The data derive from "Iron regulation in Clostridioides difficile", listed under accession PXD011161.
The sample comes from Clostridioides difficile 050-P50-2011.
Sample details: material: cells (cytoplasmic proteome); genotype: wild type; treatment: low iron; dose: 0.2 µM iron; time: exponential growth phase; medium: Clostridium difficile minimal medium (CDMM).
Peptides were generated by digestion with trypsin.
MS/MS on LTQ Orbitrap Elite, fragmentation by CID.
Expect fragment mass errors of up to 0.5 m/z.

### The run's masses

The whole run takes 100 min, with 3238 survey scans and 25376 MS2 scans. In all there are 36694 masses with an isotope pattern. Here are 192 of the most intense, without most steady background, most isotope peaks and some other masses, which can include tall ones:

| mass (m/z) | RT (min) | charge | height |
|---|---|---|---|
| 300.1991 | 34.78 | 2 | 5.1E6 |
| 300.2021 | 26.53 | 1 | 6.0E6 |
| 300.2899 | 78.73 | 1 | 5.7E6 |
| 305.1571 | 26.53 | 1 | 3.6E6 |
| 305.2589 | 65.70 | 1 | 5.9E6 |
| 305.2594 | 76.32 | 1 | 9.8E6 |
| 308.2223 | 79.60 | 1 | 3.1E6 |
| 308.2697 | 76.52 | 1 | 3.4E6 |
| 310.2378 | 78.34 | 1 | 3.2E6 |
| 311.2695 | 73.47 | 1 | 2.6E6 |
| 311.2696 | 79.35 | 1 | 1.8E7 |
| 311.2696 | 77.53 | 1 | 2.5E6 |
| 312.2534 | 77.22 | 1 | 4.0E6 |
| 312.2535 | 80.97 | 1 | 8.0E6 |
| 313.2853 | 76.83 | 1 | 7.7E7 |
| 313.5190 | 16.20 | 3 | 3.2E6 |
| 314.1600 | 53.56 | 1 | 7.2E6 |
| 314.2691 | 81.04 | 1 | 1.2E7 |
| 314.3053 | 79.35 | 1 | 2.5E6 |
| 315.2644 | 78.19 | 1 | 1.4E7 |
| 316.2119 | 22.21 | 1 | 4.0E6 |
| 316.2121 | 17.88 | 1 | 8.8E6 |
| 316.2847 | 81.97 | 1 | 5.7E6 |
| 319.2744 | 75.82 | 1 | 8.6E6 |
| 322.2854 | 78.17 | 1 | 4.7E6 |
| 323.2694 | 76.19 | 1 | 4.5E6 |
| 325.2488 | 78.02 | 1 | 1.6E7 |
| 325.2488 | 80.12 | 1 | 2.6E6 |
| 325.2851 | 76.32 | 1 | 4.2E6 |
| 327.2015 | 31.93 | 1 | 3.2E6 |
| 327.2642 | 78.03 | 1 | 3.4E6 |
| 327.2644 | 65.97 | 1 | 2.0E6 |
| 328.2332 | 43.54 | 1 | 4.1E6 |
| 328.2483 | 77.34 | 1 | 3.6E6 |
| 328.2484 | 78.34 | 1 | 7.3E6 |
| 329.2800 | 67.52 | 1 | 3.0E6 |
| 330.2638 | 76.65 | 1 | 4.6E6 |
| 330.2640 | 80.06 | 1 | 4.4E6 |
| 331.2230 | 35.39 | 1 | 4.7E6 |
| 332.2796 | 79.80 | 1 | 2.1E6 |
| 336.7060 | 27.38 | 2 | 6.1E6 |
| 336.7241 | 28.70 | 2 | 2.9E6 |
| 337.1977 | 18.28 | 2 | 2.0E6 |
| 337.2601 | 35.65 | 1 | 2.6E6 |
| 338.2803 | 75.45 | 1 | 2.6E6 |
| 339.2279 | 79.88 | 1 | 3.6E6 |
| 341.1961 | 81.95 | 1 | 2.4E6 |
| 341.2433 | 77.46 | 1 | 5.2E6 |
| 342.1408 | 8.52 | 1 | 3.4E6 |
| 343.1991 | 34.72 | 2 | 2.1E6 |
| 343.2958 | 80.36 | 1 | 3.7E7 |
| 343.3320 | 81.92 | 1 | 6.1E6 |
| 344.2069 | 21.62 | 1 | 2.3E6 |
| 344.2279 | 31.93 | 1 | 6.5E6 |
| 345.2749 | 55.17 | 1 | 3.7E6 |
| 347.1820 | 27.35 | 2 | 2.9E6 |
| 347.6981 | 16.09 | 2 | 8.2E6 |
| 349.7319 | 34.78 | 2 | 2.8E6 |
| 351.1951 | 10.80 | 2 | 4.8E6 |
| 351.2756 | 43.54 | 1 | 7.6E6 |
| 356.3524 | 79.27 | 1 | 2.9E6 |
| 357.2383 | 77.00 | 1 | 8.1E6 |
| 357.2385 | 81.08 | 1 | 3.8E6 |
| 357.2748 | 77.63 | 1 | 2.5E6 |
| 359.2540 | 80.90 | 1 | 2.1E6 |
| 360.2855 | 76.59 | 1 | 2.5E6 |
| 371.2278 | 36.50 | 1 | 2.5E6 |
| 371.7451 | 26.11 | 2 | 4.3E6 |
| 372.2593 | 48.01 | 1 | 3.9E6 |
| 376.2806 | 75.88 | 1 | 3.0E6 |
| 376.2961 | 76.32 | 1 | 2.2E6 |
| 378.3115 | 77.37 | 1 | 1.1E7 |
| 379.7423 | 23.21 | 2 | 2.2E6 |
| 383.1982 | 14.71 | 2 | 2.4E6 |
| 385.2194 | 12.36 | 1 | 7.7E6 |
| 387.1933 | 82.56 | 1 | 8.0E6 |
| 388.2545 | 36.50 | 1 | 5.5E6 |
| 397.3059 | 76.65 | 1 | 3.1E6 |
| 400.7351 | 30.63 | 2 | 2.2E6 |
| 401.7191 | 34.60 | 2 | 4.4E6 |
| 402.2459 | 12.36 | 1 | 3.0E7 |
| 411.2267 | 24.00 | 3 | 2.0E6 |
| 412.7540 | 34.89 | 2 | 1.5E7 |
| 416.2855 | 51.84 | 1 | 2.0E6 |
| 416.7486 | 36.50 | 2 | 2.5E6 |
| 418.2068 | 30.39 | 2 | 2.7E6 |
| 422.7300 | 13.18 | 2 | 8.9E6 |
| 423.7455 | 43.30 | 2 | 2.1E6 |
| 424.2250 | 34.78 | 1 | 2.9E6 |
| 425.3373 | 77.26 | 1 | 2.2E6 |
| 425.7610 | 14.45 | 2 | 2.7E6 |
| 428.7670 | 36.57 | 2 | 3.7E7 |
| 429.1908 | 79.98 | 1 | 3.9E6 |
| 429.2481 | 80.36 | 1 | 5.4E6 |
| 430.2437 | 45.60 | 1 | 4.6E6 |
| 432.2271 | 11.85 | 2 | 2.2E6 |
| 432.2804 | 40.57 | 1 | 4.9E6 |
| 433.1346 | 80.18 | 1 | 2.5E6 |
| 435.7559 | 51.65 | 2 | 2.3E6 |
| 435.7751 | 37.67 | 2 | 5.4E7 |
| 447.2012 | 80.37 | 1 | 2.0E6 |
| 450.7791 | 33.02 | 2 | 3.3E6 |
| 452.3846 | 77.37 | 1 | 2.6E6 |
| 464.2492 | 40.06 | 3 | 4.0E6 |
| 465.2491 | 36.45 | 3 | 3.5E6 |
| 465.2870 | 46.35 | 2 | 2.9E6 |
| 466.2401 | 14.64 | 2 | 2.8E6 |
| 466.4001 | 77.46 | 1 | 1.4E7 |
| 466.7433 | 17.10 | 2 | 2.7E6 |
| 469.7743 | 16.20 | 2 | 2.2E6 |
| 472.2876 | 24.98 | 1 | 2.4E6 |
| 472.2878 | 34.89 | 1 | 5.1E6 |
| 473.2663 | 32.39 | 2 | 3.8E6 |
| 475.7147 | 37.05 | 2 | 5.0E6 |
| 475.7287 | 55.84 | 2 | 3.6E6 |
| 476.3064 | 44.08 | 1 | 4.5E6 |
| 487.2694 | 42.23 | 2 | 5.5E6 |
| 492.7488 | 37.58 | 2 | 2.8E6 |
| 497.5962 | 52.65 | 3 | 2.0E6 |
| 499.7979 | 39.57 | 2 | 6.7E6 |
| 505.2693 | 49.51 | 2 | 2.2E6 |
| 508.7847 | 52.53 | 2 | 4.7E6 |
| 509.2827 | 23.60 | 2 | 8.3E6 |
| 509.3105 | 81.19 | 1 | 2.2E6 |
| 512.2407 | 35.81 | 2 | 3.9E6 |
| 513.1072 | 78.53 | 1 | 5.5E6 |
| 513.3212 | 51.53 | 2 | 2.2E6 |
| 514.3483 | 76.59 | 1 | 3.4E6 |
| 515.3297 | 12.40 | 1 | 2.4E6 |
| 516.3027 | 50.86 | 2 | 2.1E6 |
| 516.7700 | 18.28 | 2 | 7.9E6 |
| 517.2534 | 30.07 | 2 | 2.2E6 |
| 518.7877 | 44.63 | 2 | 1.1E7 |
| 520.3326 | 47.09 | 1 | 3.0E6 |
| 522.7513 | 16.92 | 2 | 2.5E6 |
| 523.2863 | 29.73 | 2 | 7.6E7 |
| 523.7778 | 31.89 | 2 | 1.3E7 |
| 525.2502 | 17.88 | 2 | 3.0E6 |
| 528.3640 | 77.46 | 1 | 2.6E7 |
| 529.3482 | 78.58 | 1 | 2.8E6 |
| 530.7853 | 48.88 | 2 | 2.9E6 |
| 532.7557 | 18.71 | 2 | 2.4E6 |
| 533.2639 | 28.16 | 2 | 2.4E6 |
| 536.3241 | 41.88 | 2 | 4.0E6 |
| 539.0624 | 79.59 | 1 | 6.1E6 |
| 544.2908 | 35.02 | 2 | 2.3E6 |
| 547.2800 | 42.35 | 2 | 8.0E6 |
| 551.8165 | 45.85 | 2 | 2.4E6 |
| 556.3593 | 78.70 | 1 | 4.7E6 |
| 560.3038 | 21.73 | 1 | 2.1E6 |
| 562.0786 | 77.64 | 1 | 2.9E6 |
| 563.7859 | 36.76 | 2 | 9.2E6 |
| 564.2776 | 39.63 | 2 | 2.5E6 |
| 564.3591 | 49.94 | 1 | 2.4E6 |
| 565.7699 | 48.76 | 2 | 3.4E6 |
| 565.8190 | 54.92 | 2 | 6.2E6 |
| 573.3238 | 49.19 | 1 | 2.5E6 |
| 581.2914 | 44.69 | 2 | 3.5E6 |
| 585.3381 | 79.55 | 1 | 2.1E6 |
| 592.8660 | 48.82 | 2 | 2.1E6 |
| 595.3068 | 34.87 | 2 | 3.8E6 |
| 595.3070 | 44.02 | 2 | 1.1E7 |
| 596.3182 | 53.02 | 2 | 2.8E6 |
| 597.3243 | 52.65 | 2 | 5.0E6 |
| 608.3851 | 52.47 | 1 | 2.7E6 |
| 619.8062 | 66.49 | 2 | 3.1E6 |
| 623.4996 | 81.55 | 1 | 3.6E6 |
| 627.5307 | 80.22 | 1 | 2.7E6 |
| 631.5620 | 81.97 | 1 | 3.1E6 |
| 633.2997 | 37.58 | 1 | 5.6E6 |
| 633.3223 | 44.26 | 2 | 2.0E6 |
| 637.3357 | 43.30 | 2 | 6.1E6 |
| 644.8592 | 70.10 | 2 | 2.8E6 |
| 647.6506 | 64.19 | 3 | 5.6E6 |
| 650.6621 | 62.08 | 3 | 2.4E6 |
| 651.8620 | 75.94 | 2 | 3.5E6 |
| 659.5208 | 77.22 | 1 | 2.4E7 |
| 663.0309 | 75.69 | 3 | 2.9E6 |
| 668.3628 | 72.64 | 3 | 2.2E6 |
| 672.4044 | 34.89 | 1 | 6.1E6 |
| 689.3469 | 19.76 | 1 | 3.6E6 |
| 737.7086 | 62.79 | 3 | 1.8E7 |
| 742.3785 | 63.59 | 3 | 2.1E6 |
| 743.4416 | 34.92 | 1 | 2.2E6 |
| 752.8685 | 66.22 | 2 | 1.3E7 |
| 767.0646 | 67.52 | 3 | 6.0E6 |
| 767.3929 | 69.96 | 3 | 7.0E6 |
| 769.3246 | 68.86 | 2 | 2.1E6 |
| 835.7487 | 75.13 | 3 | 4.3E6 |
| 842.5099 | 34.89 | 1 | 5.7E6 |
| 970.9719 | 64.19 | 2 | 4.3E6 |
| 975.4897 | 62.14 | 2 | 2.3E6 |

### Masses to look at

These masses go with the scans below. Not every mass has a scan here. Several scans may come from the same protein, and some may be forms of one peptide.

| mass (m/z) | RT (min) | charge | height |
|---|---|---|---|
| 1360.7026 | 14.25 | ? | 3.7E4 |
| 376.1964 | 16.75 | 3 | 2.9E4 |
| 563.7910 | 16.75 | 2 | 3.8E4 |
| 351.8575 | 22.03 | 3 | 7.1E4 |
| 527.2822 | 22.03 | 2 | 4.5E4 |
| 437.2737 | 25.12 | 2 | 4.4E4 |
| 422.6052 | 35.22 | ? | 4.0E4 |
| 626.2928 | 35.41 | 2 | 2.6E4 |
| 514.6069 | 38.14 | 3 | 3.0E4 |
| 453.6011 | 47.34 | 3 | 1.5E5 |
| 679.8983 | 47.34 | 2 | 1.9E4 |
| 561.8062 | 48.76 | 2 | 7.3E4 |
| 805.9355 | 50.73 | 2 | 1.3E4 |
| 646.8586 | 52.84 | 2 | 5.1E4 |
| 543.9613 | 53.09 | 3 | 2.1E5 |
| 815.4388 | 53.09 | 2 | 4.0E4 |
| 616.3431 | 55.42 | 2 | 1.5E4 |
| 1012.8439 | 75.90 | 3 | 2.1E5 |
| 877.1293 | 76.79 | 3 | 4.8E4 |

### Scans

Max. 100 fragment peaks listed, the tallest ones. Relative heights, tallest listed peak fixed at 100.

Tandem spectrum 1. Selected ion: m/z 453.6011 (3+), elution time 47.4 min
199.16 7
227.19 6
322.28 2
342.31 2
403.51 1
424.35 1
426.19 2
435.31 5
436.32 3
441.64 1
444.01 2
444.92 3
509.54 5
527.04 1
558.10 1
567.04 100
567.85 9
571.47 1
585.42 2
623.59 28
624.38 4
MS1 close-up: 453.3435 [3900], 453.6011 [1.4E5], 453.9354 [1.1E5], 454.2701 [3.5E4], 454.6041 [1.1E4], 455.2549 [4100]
Annotation: a2 199.16; b2 227.19; y9++ 509.54; y10++ 567.04; y11++ 623.59
Matches:
- ILDLVENSSIKK | 90%
Protein: K/Mg/Cd/Cu/Zn/Na/Ca/Na/H-transporting P-type ATPase (CD630_03130, Q18D50)

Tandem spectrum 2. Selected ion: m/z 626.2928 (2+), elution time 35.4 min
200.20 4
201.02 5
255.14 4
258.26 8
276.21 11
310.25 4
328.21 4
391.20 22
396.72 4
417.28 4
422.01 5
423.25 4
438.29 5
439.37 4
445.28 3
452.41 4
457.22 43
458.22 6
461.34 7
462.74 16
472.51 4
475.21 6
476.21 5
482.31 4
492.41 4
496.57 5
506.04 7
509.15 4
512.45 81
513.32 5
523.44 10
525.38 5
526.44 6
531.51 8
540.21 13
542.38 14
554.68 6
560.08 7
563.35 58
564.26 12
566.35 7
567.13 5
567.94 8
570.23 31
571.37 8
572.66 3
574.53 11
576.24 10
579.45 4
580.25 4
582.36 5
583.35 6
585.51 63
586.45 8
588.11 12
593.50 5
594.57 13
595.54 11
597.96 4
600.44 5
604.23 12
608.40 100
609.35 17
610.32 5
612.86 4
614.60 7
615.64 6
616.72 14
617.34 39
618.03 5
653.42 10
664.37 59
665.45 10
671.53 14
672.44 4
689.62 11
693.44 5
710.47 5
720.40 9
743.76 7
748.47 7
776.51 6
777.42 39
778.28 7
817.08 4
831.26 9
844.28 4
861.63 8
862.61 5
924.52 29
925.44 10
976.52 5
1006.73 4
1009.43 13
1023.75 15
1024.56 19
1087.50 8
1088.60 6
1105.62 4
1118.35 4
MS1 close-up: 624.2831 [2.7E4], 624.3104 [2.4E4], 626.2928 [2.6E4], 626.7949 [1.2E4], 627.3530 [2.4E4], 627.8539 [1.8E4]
Annotation: y2-H2O 258.26; y2 276.21; b3-H2O 310.25; b3 328.21; y3 391.20; b4-H2O 457.22; b4-H2O M+1 458.22; y8++ 462.74; b4 475.21; y9++ 512.45; y5 563.35; y5 M+1 564.26; b5-H2O 570.23; b5-H2O M+1 571.37; precursor-H2O++ 617.34; y6 664.37; y6 M+1 665.45; b6-H2O 671.53; b6-H2O M+1 672.44; b6 689.62; y7 777.42; y7 M+1 778.28; y8 924.52; y8 M+1 925.44; b9 976.52; y9 1023.75; b10-H2O 1087.50
Matches:
- EVVM[+15.9949]LTGDN[+0.9840]EK | 99%
Protein: K/Mg/Cd/Cu/Zn/Na/Ca/Na/H-transporting P-type ATPase (CD630_03130, Q18D50)

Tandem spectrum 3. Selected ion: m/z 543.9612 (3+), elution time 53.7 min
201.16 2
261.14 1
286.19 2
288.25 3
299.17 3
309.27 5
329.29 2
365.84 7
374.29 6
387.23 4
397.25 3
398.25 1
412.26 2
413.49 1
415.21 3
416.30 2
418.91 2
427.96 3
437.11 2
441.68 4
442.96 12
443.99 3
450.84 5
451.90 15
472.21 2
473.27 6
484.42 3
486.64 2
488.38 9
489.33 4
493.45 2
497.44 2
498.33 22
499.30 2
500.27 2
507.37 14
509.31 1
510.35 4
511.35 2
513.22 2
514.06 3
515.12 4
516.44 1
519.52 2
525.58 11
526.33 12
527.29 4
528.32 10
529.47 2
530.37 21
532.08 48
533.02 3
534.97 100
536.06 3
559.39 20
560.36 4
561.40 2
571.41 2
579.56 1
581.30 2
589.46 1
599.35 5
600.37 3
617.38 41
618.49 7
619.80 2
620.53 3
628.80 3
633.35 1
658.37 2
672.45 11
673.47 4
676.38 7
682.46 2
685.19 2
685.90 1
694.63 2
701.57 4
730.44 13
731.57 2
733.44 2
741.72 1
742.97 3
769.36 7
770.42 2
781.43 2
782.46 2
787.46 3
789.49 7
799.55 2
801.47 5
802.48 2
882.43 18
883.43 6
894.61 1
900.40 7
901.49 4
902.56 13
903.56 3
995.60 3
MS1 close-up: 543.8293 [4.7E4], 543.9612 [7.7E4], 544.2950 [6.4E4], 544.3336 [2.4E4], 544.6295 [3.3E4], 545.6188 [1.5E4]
Annotation: y7++ 365.84; y3 374.29; b8++ 450.84; y4 473.27; b9-H2O++ 498.33; b9++ 507.37; b5-NH3 526.33; b5-NH3 M+1 527.29; y5 530.37; y6-H2O 599.35; y6 617.38; y6 M+1 618.49; y13++ 701.57; y7 730.44; y7 M+1 731.57; b7-H2O 769.36; b7-H2O M+1 770.42; b7 787.46; b8-H2O 882.43; b8 900.40; b8 M+1 901.49
Matches:
- EVEKGDEILSGVINK | 99%
Protein: K/Mg/Cd/Cu/Zn/Na/Ca/Na/H-transporting P-type ATPase (CD630_03130, Q18D50)

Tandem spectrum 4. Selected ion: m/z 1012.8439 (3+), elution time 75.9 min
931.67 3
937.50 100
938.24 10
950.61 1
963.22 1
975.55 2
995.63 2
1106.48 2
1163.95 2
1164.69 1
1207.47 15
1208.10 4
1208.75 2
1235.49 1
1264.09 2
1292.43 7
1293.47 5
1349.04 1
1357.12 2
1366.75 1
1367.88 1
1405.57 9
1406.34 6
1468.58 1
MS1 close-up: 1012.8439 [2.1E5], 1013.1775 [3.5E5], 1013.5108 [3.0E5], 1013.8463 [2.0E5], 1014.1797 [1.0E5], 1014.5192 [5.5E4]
Annotation: y26+++ or b9-H2O 937.50; b9-NH3 938.24; y27+++ 975.55; y21++ 1163.95; y22++ 1207.47; y23++ 1264.09; y26++ 1405.57
Matches:
- LNPEGISDEELLEYAAIAEVNSNHPIAK | 90%
Protein: K/Mg/Cd/Cu/Zn/Na/Ca/Na/H-transporting P-type ATPase (CD630_03130, Q18D50)

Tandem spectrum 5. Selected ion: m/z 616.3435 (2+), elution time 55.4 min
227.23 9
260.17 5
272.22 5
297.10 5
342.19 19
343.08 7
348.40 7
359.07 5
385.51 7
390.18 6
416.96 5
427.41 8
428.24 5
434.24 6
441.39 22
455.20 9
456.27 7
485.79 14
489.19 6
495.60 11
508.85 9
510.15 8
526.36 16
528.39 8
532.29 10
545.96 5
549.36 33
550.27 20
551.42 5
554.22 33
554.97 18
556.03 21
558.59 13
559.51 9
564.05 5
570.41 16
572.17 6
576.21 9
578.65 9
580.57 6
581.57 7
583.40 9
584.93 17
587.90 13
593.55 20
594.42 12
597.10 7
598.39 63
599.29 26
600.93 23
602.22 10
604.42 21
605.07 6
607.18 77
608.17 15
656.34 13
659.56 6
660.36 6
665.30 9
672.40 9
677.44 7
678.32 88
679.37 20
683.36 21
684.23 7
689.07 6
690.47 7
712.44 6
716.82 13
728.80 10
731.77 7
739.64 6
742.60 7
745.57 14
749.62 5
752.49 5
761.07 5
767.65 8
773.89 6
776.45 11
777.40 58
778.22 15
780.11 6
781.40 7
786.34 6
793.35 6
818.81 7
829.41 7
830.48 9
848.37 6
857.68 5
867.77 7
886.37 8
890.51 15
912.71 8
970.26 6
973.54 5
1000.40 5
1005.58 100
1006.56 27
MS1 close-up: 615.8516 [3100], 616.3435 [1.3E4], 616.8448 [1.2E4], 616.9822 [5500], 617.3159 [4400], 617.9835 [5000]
Annotation: b2 227.23; y2 260.17; b3 342.19; y4 434.24; b4 455.20; a5 526.36; y5-NH3 532.29; y5 549.36; b5 554.22; precursor-H2O++ 607.18; y6-H2O 660.36; b6-H2O 665.30; y6 678.32; y6 M+1 679.37; b6 683.36; b6 M+1 684.23; y7 777.40; y7 M+1 778.22; b7-NH3 781.40; y8 890.51; y9 1005.58; y9 M+1 1006.56
Matches:
- ILDLVEN[+0.9840]SSIK | 98%
Protein: K/Mg/Cd/Cu/Zn/Na/Ca/Na/H-transporting P-type ATPase (CD630_03130, Q18D50)

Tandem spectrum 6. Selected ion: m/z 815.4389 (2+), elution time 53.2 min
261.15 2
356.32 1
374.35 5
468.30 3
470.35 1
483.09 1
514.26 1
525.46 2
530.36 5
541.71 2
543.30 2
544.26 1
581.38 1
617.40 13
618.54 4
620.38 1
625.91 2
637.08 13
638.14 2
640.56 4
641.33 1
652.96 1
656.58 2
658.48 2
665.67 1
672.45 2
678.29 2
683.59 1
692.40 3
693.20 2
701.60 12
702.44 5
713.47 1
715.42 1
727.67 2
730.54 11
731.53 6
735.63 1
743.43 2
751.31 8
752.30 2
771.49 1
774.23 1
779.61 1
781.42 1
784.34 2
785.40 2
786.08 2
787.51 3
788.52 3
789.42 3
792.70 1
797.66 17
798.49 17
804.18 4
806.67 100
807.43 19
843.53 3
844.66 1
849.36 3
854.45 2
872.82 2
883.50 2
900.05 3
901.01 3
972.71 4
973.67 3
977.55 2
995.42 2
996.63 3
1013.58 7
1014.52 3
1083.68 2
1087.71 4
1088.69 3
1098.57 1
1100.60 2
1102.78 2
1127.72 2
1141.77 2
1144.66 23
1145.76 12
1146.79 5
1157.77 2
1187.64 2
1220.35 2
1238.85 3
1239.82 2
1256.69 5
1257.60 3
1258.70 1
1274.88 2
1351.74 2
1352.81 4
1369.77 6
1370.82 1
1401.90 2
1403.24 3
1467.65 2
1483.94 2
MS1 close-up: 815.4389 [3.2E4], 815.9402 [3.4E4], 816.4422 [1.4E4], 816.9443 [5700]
Same neutral mass as scan 3, at another charge. The peaks in common include scan 3's b7, y3, y5, y6, y7 and y13++.
Annotation: y3 374.35; b4-H2O 468.30; y5 530.36; b5 543.30; y6 617.40; y6 M+1 618.54; y12++ 637.08; b6 658.48; y13++ 701.60; y7 730.54; y7 M+1 731.53; y14++ 751.31; b7 787.51; precursor-H2O++ 806.67; y8 843.53; y8 M+1 844.66; y9 972.71; b9-NH3 996.63; b9 1013.58; b9 M+1 1014.52; y10 1087.71; y10 M+1 1088.69; b10 1100.60; y11 1144.66; y11 M+1 1145.76; b12 1256.69; b12 M+1 1257.60; b13-H2O 1351.74; b13-NH3 1352.81; b13 1369.77; b13 M+1 1370.82; y13 1401.90
Matches:
- EVEKGDEILSGVINK | 99%
Protein: K/Mg/Cd/Cu/Zn/Na/Ca/Na/H-transporting P-type ATPase (CD630_03130, Q18D50)

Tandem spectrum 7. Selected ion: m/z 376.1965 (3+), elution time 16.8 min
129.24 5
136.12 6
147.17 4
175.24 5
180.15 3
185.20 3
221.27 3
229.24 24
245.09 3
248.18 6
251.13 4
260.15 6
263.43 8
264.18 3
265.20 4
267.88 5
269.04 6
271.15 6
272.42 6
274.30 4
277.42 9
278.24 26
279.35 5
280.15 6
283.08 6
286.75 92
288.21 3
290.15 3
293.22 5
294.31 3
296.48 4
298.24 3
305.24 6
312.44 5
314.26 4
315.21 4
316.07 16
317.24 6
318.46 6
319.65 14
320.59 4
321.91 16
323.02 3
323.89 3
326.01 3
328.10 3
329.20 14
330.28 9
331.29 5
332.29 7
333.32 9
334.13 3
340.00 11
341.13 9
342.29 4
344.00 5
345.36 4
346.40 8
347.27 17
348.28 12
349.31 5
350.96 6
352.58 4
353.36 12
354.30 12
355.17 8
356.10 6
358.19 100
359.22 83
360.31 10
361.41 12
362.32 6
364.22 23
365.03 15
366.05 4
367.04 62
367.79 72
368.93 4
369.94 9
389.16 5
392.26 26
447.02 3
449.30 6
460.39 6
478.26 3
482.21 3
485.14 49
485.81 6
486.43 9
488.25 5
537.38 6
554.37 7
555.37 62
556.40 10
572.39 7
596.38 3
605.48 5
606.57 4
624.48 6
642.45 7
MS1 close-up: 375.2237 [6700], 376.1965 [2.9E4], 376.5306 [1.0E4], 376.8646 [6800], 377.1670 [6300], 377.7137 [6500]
Annotation: imm Y 136.12; y1 147.17; b5++ 286.75; y3 305.24; y6++ 321.91; b3-H2O 354.30; y4 392.26; b4 485.14; y5 555.37; y5 M+1 556.40; b5 572.39
Matches:
- KENISYSSAK | 90%
Protein: K/Mg/Cd/Cu/Zn/Na/Ca/Na/H-transporting P-type ATPase (CD630_03130, Q18D50)

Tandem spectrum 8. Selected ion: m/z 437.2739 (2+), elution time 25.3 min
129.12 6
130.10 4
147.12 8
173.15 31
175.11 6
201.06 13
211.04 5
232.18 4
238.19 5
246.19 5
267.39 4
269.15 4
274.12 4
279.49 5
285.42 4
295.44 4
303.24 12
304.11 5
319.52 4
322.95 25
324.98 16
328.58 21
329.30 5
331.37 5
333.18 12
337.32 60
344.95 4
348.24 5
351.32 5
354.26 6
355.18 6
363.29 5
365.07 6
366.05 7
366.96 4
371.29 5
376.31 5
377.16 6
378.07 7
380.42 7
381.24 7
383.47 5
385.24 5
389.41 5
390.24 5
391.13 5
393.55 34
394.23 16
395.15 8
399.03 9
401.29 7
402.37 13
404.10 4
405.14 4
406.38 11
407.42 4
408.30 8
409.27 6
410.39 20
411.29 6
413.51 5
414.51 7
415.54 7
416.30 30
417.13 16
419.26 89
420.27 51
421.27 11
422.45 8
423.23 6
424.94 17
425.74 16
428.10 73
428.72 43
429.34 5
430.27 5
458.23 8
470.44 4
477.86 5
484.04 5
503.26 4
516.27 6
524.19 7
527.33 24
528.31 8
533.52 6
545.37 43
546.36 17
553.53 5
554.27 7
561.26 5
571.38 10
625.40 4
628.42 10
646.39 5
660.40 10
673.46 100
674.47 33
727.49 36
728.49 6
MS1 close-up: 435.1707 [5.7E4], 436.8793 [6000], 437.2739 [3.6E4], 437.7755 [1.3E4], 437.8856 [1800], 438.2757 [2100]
Annotation: y1-H2O 129.12; y1 147.12; a2 173.15; b2 201.06; y2 246.19; y3 303.24; b3 329.30; y6++ 337.32; y4 416.30; precursor-H2O++ 428.10; b4 458.23; y5-H2O 527.33; y5 545.37; y5 M+1 546.36; b5 571.38; b6 628.42; y6 673.46; y6 M+1 674.47; b7 727.49; b7 M+1 728.49
Matches:
- SLKEIGVK | 99%
Protein: K/Mg/Cd/Cu/Zn/Na/Ca/Na/H-transporting P-type ATPase (CD630_03130, Q18D50)

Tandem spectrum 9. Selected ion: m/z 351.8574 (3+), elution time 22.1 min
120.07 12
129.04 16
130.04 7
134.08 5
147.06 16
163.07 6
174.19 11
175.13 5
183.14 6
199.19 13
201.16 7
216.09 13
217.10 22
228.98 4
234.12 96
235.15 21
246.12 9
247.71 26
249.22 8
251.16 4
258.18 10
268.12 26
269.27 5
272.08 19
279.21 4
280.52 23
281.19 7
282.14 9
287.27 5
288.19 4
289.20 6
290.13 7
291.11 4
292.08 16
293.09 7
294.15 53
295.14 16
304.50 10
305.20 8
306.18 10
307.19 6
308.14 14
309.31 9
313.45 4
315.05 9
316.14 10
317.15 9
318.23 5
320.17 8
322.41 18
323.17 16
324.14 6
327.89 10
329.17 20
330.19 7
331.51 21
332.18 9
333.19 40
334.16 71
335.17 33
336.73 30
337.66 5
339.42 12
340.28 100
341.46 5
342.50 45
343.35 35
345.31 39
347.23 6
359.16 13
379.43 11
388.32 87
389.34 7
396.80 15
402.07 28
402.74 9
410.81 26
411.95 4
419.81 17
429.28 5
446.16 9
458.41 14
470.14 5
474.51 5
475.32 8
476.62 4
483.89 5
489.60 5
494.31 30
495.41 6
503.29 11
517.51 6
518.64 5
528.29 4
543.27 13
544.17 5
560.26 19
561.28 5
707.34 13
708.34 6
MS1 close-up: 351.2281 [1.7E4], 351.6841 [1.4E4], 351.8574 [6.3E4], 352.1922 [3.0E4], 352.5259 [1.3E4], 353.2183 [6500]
Annotation: imm F 120.07; y1 147.06; b2 216.09; y2 234.12; y4++ 247.71; a3 289.20; b6-H2O++ 345.31; y3 347.23; b7++ or y7-H2O++ 410.81; y7++ 419.81; b4 446.16; y8++ 483.89; y4 494.31; y4 M+1 495.41; b5 560.26; b5 M+1 561.28; b6 707.34; b6 M+1 708.34
Matches:
- SKTENFISK | 99%
Protein: K/Mg/Cd/Cu/Zn/Na/Ca/Na/H-transporting P-type ATPase (CD630_03130, Q18D50)

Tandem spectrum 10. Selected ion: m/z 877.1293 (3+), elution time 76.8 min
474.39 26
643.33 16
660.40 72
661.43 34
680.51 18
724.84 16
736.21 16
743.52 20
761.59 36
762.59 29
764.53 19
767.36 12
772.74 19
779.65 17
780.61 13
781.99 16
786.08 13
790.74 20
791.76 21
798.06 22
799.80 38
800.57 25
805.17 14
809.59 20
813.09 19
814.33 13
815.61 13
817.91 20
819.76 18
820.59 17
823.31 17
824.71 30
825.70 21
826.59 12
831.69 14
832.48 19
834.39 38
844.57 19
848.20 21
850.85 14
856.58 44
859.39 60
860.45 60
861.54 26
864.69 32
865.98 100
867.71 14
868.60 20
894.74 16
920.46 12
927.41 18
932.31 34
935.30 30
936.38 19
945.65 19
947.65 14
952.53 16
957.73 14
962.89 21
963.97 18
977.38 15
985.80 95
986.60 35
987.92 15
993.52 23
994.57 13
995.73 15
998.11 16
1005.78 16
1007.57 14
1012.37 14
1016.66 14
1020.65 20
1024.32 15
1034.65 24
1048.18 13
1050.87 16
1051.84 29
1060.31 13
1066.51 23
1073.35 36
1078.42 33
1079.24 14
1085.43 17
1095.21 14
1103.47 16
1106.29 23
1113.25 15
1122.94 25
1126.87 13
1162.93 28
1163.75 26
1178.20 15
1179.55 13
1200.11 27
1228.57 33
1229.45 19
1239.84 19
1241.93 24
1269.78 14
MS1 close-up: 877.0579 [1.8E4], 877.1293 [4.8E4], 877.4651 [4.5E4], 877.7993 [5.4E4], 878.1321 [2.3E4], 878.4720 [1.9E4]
Annotation: y4 474.39; y6 660.40; y6 M+1 661.43; b7 680.51; y7 761.59; b8 779.65; y15++ or b16-H2O++ 790.74; b16++ 799.80; y17++ 868.60; b19++ 935.30; y9 945.65; b20++ 985.80; b22++ 1078.42; b25++ 1228.57
Matches:
- VPLDGVVVDGVSMLDTSALTGESVLR | 90%
Protein: K/Mg/Cd/Cu/Zn/Na/Ca/Na/H-transporting P-type ATPase (CD630_03130, Q18D50)

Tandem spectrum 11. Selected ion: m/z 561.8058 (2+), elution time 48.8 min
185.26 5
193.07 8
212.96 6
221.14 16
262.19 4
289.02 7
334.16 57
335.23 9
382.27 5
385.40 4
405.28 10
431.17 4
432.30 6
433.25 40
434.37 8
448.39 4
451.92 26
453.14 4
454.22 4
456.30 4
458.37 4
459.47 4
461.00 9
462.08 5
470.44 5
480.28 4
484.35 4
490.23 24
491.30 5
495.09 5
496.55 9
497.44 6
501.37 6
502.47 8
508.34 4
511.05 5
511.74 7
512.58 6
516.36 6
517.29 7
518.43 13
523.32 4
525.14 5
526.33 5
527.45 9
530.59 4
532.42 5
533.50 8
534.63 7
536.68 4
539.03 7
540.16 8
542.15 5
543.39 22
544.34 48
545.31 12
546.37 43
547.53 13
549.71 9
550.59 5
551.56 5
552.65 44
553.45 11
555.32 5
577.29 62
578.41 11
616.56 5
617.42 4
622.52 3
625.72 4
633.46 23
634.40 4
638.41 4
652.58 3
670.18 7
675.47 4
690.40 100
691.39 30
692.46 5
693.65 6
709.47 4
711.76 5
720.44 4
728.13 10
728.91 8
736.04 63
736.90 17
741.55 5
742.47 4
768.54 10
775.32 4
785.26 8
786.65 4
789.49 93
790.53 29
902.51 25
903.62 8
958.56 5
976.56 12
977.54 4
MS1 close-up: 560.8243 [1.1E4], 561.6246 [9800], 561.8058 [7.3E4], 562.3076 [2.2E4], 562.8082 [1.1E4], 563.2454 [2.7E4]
Annotation: a2 193.07; b2 221.14; b3 334.16; a4 405.28; b4 433.25; b4 M+1 434.37; y8++ 451.92; y4 490.23; y4 M+1 491.30; y9++ 533.50; b5 546.37; b5 M+1 547.53; precursor-H2O++ 552.65; y5 577.29; y5 M+1 578.41; b6 633.46; b6 M+1 634.40; y6 690.40; y6 M+1 691.39; a7 720.44; y7 789.49; y7 M+1 790.53; y8 902.51; y8 M+1 903.62; b9-H2O 958.56; b9 976.56; b9 M+1 977.54
Matches:
- GYIVISDEVK | 99%
Protein: K/Mg/Cd/Cu/Zn/Na/Ca/Na/H-transporting P-type ATPase (CD630_03130, Q18D50)

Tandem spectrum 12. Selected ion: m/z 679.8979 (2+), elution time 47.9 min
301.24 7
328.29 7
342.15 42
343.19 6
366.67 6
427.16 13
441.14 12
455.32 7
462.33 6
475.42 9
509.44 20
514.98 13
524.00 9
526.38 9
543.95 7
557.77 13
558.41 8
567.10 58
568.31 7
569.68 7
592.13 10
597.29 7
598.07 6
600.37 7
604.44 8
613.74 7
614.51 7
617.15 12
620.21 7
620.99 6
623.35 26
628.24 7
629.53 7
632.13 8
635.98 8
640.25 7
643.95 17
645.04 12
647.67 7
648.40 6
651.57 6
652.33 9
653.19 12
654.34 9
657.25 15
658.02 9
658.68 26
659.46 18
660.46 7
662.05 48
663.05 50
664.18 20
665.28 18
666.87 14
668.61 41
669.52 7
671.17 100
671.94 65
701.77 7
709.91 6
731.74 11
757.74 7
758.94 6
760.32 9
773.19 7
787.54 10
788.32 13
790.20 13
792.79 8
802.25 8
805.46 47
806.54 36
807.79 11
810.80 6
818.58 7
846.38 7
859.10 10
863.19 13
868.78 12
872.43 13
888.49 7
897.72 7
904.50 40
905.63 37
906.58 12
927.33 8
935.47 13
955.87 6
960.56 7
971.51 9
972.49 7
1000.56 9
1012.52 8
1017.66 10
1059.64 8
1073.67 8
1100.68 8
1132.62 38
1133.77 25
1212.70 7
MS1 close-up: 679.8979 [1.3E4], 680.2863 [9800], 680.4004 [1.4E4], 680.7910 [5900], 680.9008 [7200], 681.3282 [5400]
Same neutral mass as scan 1, in a different charge state and at about the same time. Shared peaks include scan 1's y9++, y10++ and y11++.
Annotation: b3 342.15; a4 427.16; b4 455.32; y4 475.42; y9++ 509.44; a5 526.38; y10++ 567.10; y11++ 623.35; precursor-H2O++ 671.17; y7 805.46; y8 904.50; b9 971.51; b9 M+1 972.49; y9-NH3 1000.56; y9 1017.66; y10 1132.62; y10 M+1 1133.77; b11 1212.70
Matches:
- ILDLVENSSIKK | 99%
Protein: K/Mg/Cd/Cu/Zn/Na/Ca/Na/H-transporting P-type ATPase (CD630_03130, Q18D50)

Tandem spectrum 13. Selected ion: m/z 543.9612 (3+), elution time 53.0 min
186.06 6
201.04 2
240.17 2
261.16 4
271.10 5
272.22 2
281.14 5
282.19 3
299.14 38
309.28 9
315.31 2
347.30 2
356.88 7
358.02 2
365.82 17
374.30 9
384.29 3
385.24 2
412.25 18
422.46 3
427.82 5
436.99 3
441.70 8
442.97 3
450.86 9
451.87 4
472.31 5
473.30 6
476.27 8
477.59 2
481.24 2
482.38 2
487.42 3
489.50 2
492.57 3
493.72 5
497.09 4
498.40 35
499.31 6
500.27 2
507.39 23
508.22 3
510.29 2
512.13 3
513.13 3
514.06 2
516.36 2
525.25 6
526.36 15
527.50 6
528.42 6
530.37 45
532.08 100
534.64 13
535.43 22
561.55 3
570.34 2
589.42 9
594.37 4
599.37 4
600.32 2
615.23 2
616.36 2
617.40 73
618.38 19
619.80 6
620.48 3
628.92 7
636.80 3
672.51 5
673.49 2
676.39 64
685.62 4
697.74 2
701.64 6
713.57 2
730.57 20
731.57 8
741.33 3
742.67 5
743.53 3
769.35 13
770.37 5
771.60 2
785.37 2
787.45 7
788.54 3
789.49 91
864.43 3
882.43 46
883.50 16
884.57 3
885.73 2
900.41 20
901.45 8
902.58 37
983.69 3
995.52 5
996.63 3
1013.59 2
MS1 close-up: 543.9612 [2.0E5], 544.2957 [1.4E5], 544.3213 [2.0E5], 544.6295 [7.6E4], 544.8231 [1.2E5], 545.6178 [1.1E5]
Same precursor as scan 3. The peaks in common include scan 3's b8++, b9++, y3, y4, y5, y6, y7 and y7++.
Annotation: y2 261.16; y6++ 309.28; y7++ 365.82; y3 374.30; b8-H2O++ 441.70; b8++ 450.86; y4 473.30; b9-H2O++ 498.40; b9++ 507.39; b5-H2O 525.25; b5-NH3 526.36; b5-NH3 M+1 527.50; y5 530.37; y10-H2O++ 535.43; y6-H2O 599.37; y6-H2O M+1 600.32; y6 617.40; y6 M+1 618.38; b13-H2O++ 676.39; y7 730.57; y7 M+1 731.57; b7-H2O 769.35; b7 787.45; b7 M+1 788.54; b8-H2O 882.43; b8-H2O M+1 883.50; b8 900.41; b8 M+1 901.45; b9-H2O 995.52; b9-H2O M+1 996.63; b9 1013.59
Matches:
- EVEKGDEILSGVINK | 99%
Protein: K/Mg/Cd/Cu/Zn/Na/Ca/Na/H-transporting P-type ATPase (CD630_03130, Q18D50)

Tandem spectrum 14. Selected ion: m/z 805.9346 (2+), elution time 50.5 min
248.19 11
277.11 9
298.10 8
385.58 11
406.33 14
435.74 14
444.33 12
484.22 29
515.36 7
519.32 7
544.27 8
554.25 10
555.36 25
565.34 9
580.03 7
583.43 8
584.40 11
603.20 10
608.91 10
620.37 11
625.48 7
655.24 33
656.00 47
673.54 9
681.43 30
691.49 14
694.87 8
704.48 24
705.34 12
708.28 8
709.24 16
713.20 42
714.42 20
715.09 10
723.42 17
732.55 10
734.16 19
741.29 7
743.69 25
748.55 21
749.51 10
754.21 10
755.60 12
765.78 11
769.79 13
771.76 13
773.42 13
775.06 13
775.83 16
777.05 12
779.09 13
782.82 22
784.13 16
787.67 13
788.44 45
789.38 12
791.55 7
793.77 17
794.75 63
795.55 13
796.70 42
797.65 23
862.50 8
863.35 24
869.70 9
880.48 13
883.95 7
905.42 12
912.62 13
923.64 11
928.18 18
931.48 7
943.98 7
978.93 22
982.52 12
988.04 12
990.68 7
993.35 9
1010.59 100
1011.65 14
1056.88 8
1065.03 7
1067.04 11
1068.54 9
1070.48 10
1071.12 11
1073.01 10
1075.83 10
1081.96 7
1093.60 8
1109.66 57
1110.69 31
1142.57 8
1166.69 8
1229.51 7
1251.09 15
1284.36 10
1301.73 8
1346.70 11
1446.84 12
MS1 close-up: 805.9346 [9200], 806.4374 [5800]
Annotation: y2 248.19; y4-H2O 444.33; b5-H2O 484.22; y5 519.32; y10++ 555.36; b6-H2O 583.43; y6 620.37; y12++ 655.24; y13++ 713.20; y7 or b7 748.55; precursor-H2O++ 796.70; b8 or y8 863.35; y9 1010.59; y9 M+1 1011.65; y10 1109.66; y10 M+1 1110.69; b13-NH3 1346.70; b14-H2O 1446.84
Matches:
- SVDTVVFDKTGTLTK | 99%
Protein: K/Mg/Cd/Cu/Zn/Na/Ca/Na/H-transporting P-type ATPase (CD630_03130, Q18D50)

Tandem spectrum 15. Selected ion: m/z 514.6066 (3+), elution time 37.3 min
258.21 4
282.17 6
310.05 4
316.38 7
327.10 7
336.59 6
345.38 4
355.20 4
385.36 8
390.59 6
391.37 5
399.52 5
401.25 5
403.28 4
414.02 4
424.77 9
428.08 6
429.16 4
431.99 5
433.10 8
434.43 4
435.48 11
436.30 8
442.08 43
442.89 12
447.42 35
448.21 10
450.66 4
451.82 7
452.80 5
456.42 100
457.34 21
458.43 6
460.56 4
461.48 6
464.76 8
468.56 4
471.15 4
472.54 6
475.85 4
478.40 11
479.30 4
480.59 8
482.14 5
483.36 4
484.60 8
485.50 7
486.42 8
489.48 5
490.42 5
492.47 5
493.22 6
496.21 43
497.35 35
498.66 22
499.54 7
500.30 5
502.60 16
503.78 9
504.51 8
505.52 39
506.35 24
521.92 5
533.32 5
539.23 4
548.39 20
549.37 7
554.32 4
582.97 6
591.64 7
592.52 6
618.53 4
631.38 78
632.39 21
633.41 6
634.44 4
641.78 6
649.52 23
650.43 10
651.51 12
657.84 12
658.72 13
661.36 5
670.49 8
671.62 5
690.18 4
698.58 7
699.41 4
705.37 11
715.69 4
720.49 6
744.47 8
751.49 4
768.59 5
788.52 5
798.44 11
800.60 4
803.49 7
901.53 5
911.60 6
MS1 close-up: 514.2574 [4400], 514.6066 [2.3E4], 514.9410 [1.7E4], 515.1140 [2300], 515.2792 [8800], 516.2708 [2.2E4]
Annotation: b11+++ 385.36; y4 447.42; b8++ 456.42; b10++ 548.39; y6 631.38; y6 M+1 632.39; b6 651.51; y12++ 657.84; y7 744.47; b7 798.44; b8 911.60
Matches:
- VKHN[+0.9840]GNFILAGNEK | 60%
- VKHNGN[+0.9840]FILAGNEK | 40%
These differ only in where the modification sits.
Protein: K/Mg/Cd/Cu/Zn/Na/Ca/Na/H-transporting P-type ATPase (CD630_03130, Q18D50)

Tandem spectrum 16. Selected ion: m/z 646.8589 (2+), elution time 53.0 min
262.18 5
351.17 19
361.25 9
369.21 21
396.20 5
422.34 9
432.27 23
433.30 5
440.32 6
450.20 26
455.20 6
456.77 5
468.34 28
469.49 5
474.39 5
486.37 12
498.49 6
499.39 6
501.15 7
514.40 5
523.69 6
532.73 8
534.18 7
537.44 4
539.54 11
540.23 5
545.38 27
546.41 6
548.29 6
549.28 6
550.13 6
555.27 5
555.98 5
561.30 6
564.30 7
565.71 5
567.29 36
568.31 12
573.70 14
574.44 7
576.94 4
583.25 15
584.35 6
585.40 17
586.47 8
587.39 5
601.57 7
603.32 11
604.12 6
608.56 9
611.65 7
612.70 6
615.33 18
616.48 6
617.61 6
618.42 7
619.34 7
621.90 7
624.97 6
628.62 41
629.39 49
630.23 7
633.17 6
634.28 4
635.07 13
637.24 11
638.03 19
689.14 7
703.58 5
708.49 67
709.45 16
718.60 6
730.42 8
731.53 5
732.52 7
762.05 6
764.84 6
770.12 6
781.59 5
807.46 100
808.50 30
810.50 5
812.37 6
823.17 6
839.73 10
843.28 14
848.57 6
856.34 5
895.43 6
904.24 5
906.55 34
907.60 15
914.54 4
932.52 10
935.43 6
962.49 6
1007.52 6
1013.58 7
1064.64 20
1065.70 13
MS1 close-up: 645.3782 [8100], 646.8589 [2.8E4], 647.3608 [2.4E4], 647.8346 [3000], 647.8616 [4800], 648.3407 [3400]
Annotation: y2 262.18; y3 361.25; b4-H2O 369.21; y4 432.27; y4 M+1 433.30; b5-H2O 468.34; b5-H2O M+1 469.49; b5 486.37; y5 545.38; y5 M+1 546.41; b6-H2O 567.29; b6-H2O M+1 568.31; b6 585.40; b6 M+1 586.47; precursor-H2O++ 638.03; y6 708.49; y6 M+1 709.45; b7-H2O 730.42; y7 807.46; y7 M+1 808.50; y8 906.55; y8 M+1 907.60; b9-H2O 914.54; b9 932.52; y9 1007.52; b10-H2O 1013.58; y10 1064.64; y10 M+1 1065.70
Matches:
- EVGTVVYIAVDK | 99%
Protein: K/Mg/Cd/Cu/Zn/Na/Ca/Na/H-transporting P-type ATPase (CD630_03130, Q18D50)

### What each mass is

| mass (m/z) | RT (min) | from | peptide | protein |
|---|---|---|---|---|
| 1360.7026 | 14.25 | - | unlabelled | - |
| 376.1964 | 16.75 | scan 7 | KENISYSSAK | K/Mg/Cd/Cu/Zn/Na/Ca/Na/H-transporting P-type ATPase (Q18D50) |
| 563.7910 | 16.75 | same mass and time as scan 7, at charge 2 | KENISYSSAK | K/Mg/Cd/Cu/Zn/Na/Ca/Na/H-transporting P-type ATPase (Q18D50) |
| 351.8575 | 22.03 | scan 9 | SKTENFISK | K/Mg/Cd/Cu/Zn/Na/Ca/Na/H-transporting P-type ATPase (Q18D50) |
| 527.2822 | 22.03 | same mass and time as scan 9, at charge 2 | SKTENFISK | K/Mg/Cd/Cu/Zn/Na/Ca/Na/H-transporting P-type ATPase (Q18D50) |
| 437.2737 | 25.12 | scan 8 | SLKEIGVK | K/Mg/Cd/Cu/Zn/Na/Ca/Na/H-transporting P-type ATPase (Q18D50) |
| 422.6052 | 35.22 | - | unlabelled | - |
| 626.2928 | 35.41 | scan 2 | EVVM[+15.9949]LTGDN[+0.9840]EK | K/Mg/Cd/Cu/Zn/Na/Ca/Na/H-transporting P-type ATPase (Q18D50) |
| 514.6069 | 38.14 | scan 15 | VKHN[+0.9840]GNFILAGNEK (site uncertain) | K/Mg/Cd/Cu/Zn/Na/Ca/Na/H-transporting P-type ATPase (Q18D50) |
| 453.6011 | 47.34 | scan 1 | ILDLVENSSIKK | K/Mg/Cd/Cu/Zn/Na/Ca/Na/H-transporting P-type ATPase (Q18D50) |
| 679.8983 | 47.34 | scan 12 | ILDLVENSSIKK | K/Mg/Cd/Cu/Zn/Na/Ca/Na/H-transporting P-type ATPase (Q18D50) |
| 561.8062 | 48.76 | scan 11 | GYIVISDEVK | K/Mg/Cd/Cu/Zn/Na/Ca/Na/H-transporting P-type ATPase (Q18D50) |
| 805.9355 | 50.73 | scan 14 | SVDTVVFDKTGTLTK | K/Mg/Cd/Cu/Zn/Na/Ca/Na/H-transporting P-type ATPase (Q18D50) |
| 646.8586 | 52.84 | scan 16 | EVGTVVYIAVDK | K/Mg/Cd/Cu/Zn/Na/Ca/Na/H-transporting P-type ATPase (Q18D50) |
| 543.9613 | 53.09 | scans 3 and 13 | EVEKGDEILSGVINK | K/Mg/Cd/Cu/Zn/Na/Ca/Na/H-transporting P-type ATPase (Q18D50) |
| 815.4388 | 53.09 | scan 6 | EVEKGDEILSGVINK | K/Mg/Cd/Cu/Zn/Na/Ca/Na/H-transporting P-type ATPase (Q18D50) |
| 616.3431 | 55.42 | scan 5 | ILDLVEN[+0.9840]SSIK | K/Mg/Cd/Cu/Zn/Na/Ca/Na/H-transporting P-type ATPase (Q18D50) |
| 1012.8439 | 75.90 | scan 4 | LNPEGISDEELLEYAAIAEVNSNHPIAK | K/Mg/Cd/Cu/Zn/Na/Ca/Na/H-transporting P-type ATPase (Q18D50) |
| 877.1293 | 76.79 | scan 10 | VPLDGVVVDGVSMLDTSALTGESVLR | K/Mg/Cd/Cu/Zn/Na/Ca/Na/H-transporting P-type ATPase (Q18D50) |

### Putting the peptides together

- Scans 1, 2, 3, 4, 5, 6, 7, 8, 9, 10, 11, 12, 13, 14, 15 and 16: 13 peptides of K/Mg/Cd/Cu/Zn/Na/Ca/Na/H-transporting P-type ATPase (CD630_03130, Q18D50). These scans cover residues 331-371, 391-411, 492-506, 514-541, 569-582, 586-607, 611-620 and 629-647 of its 795 residues.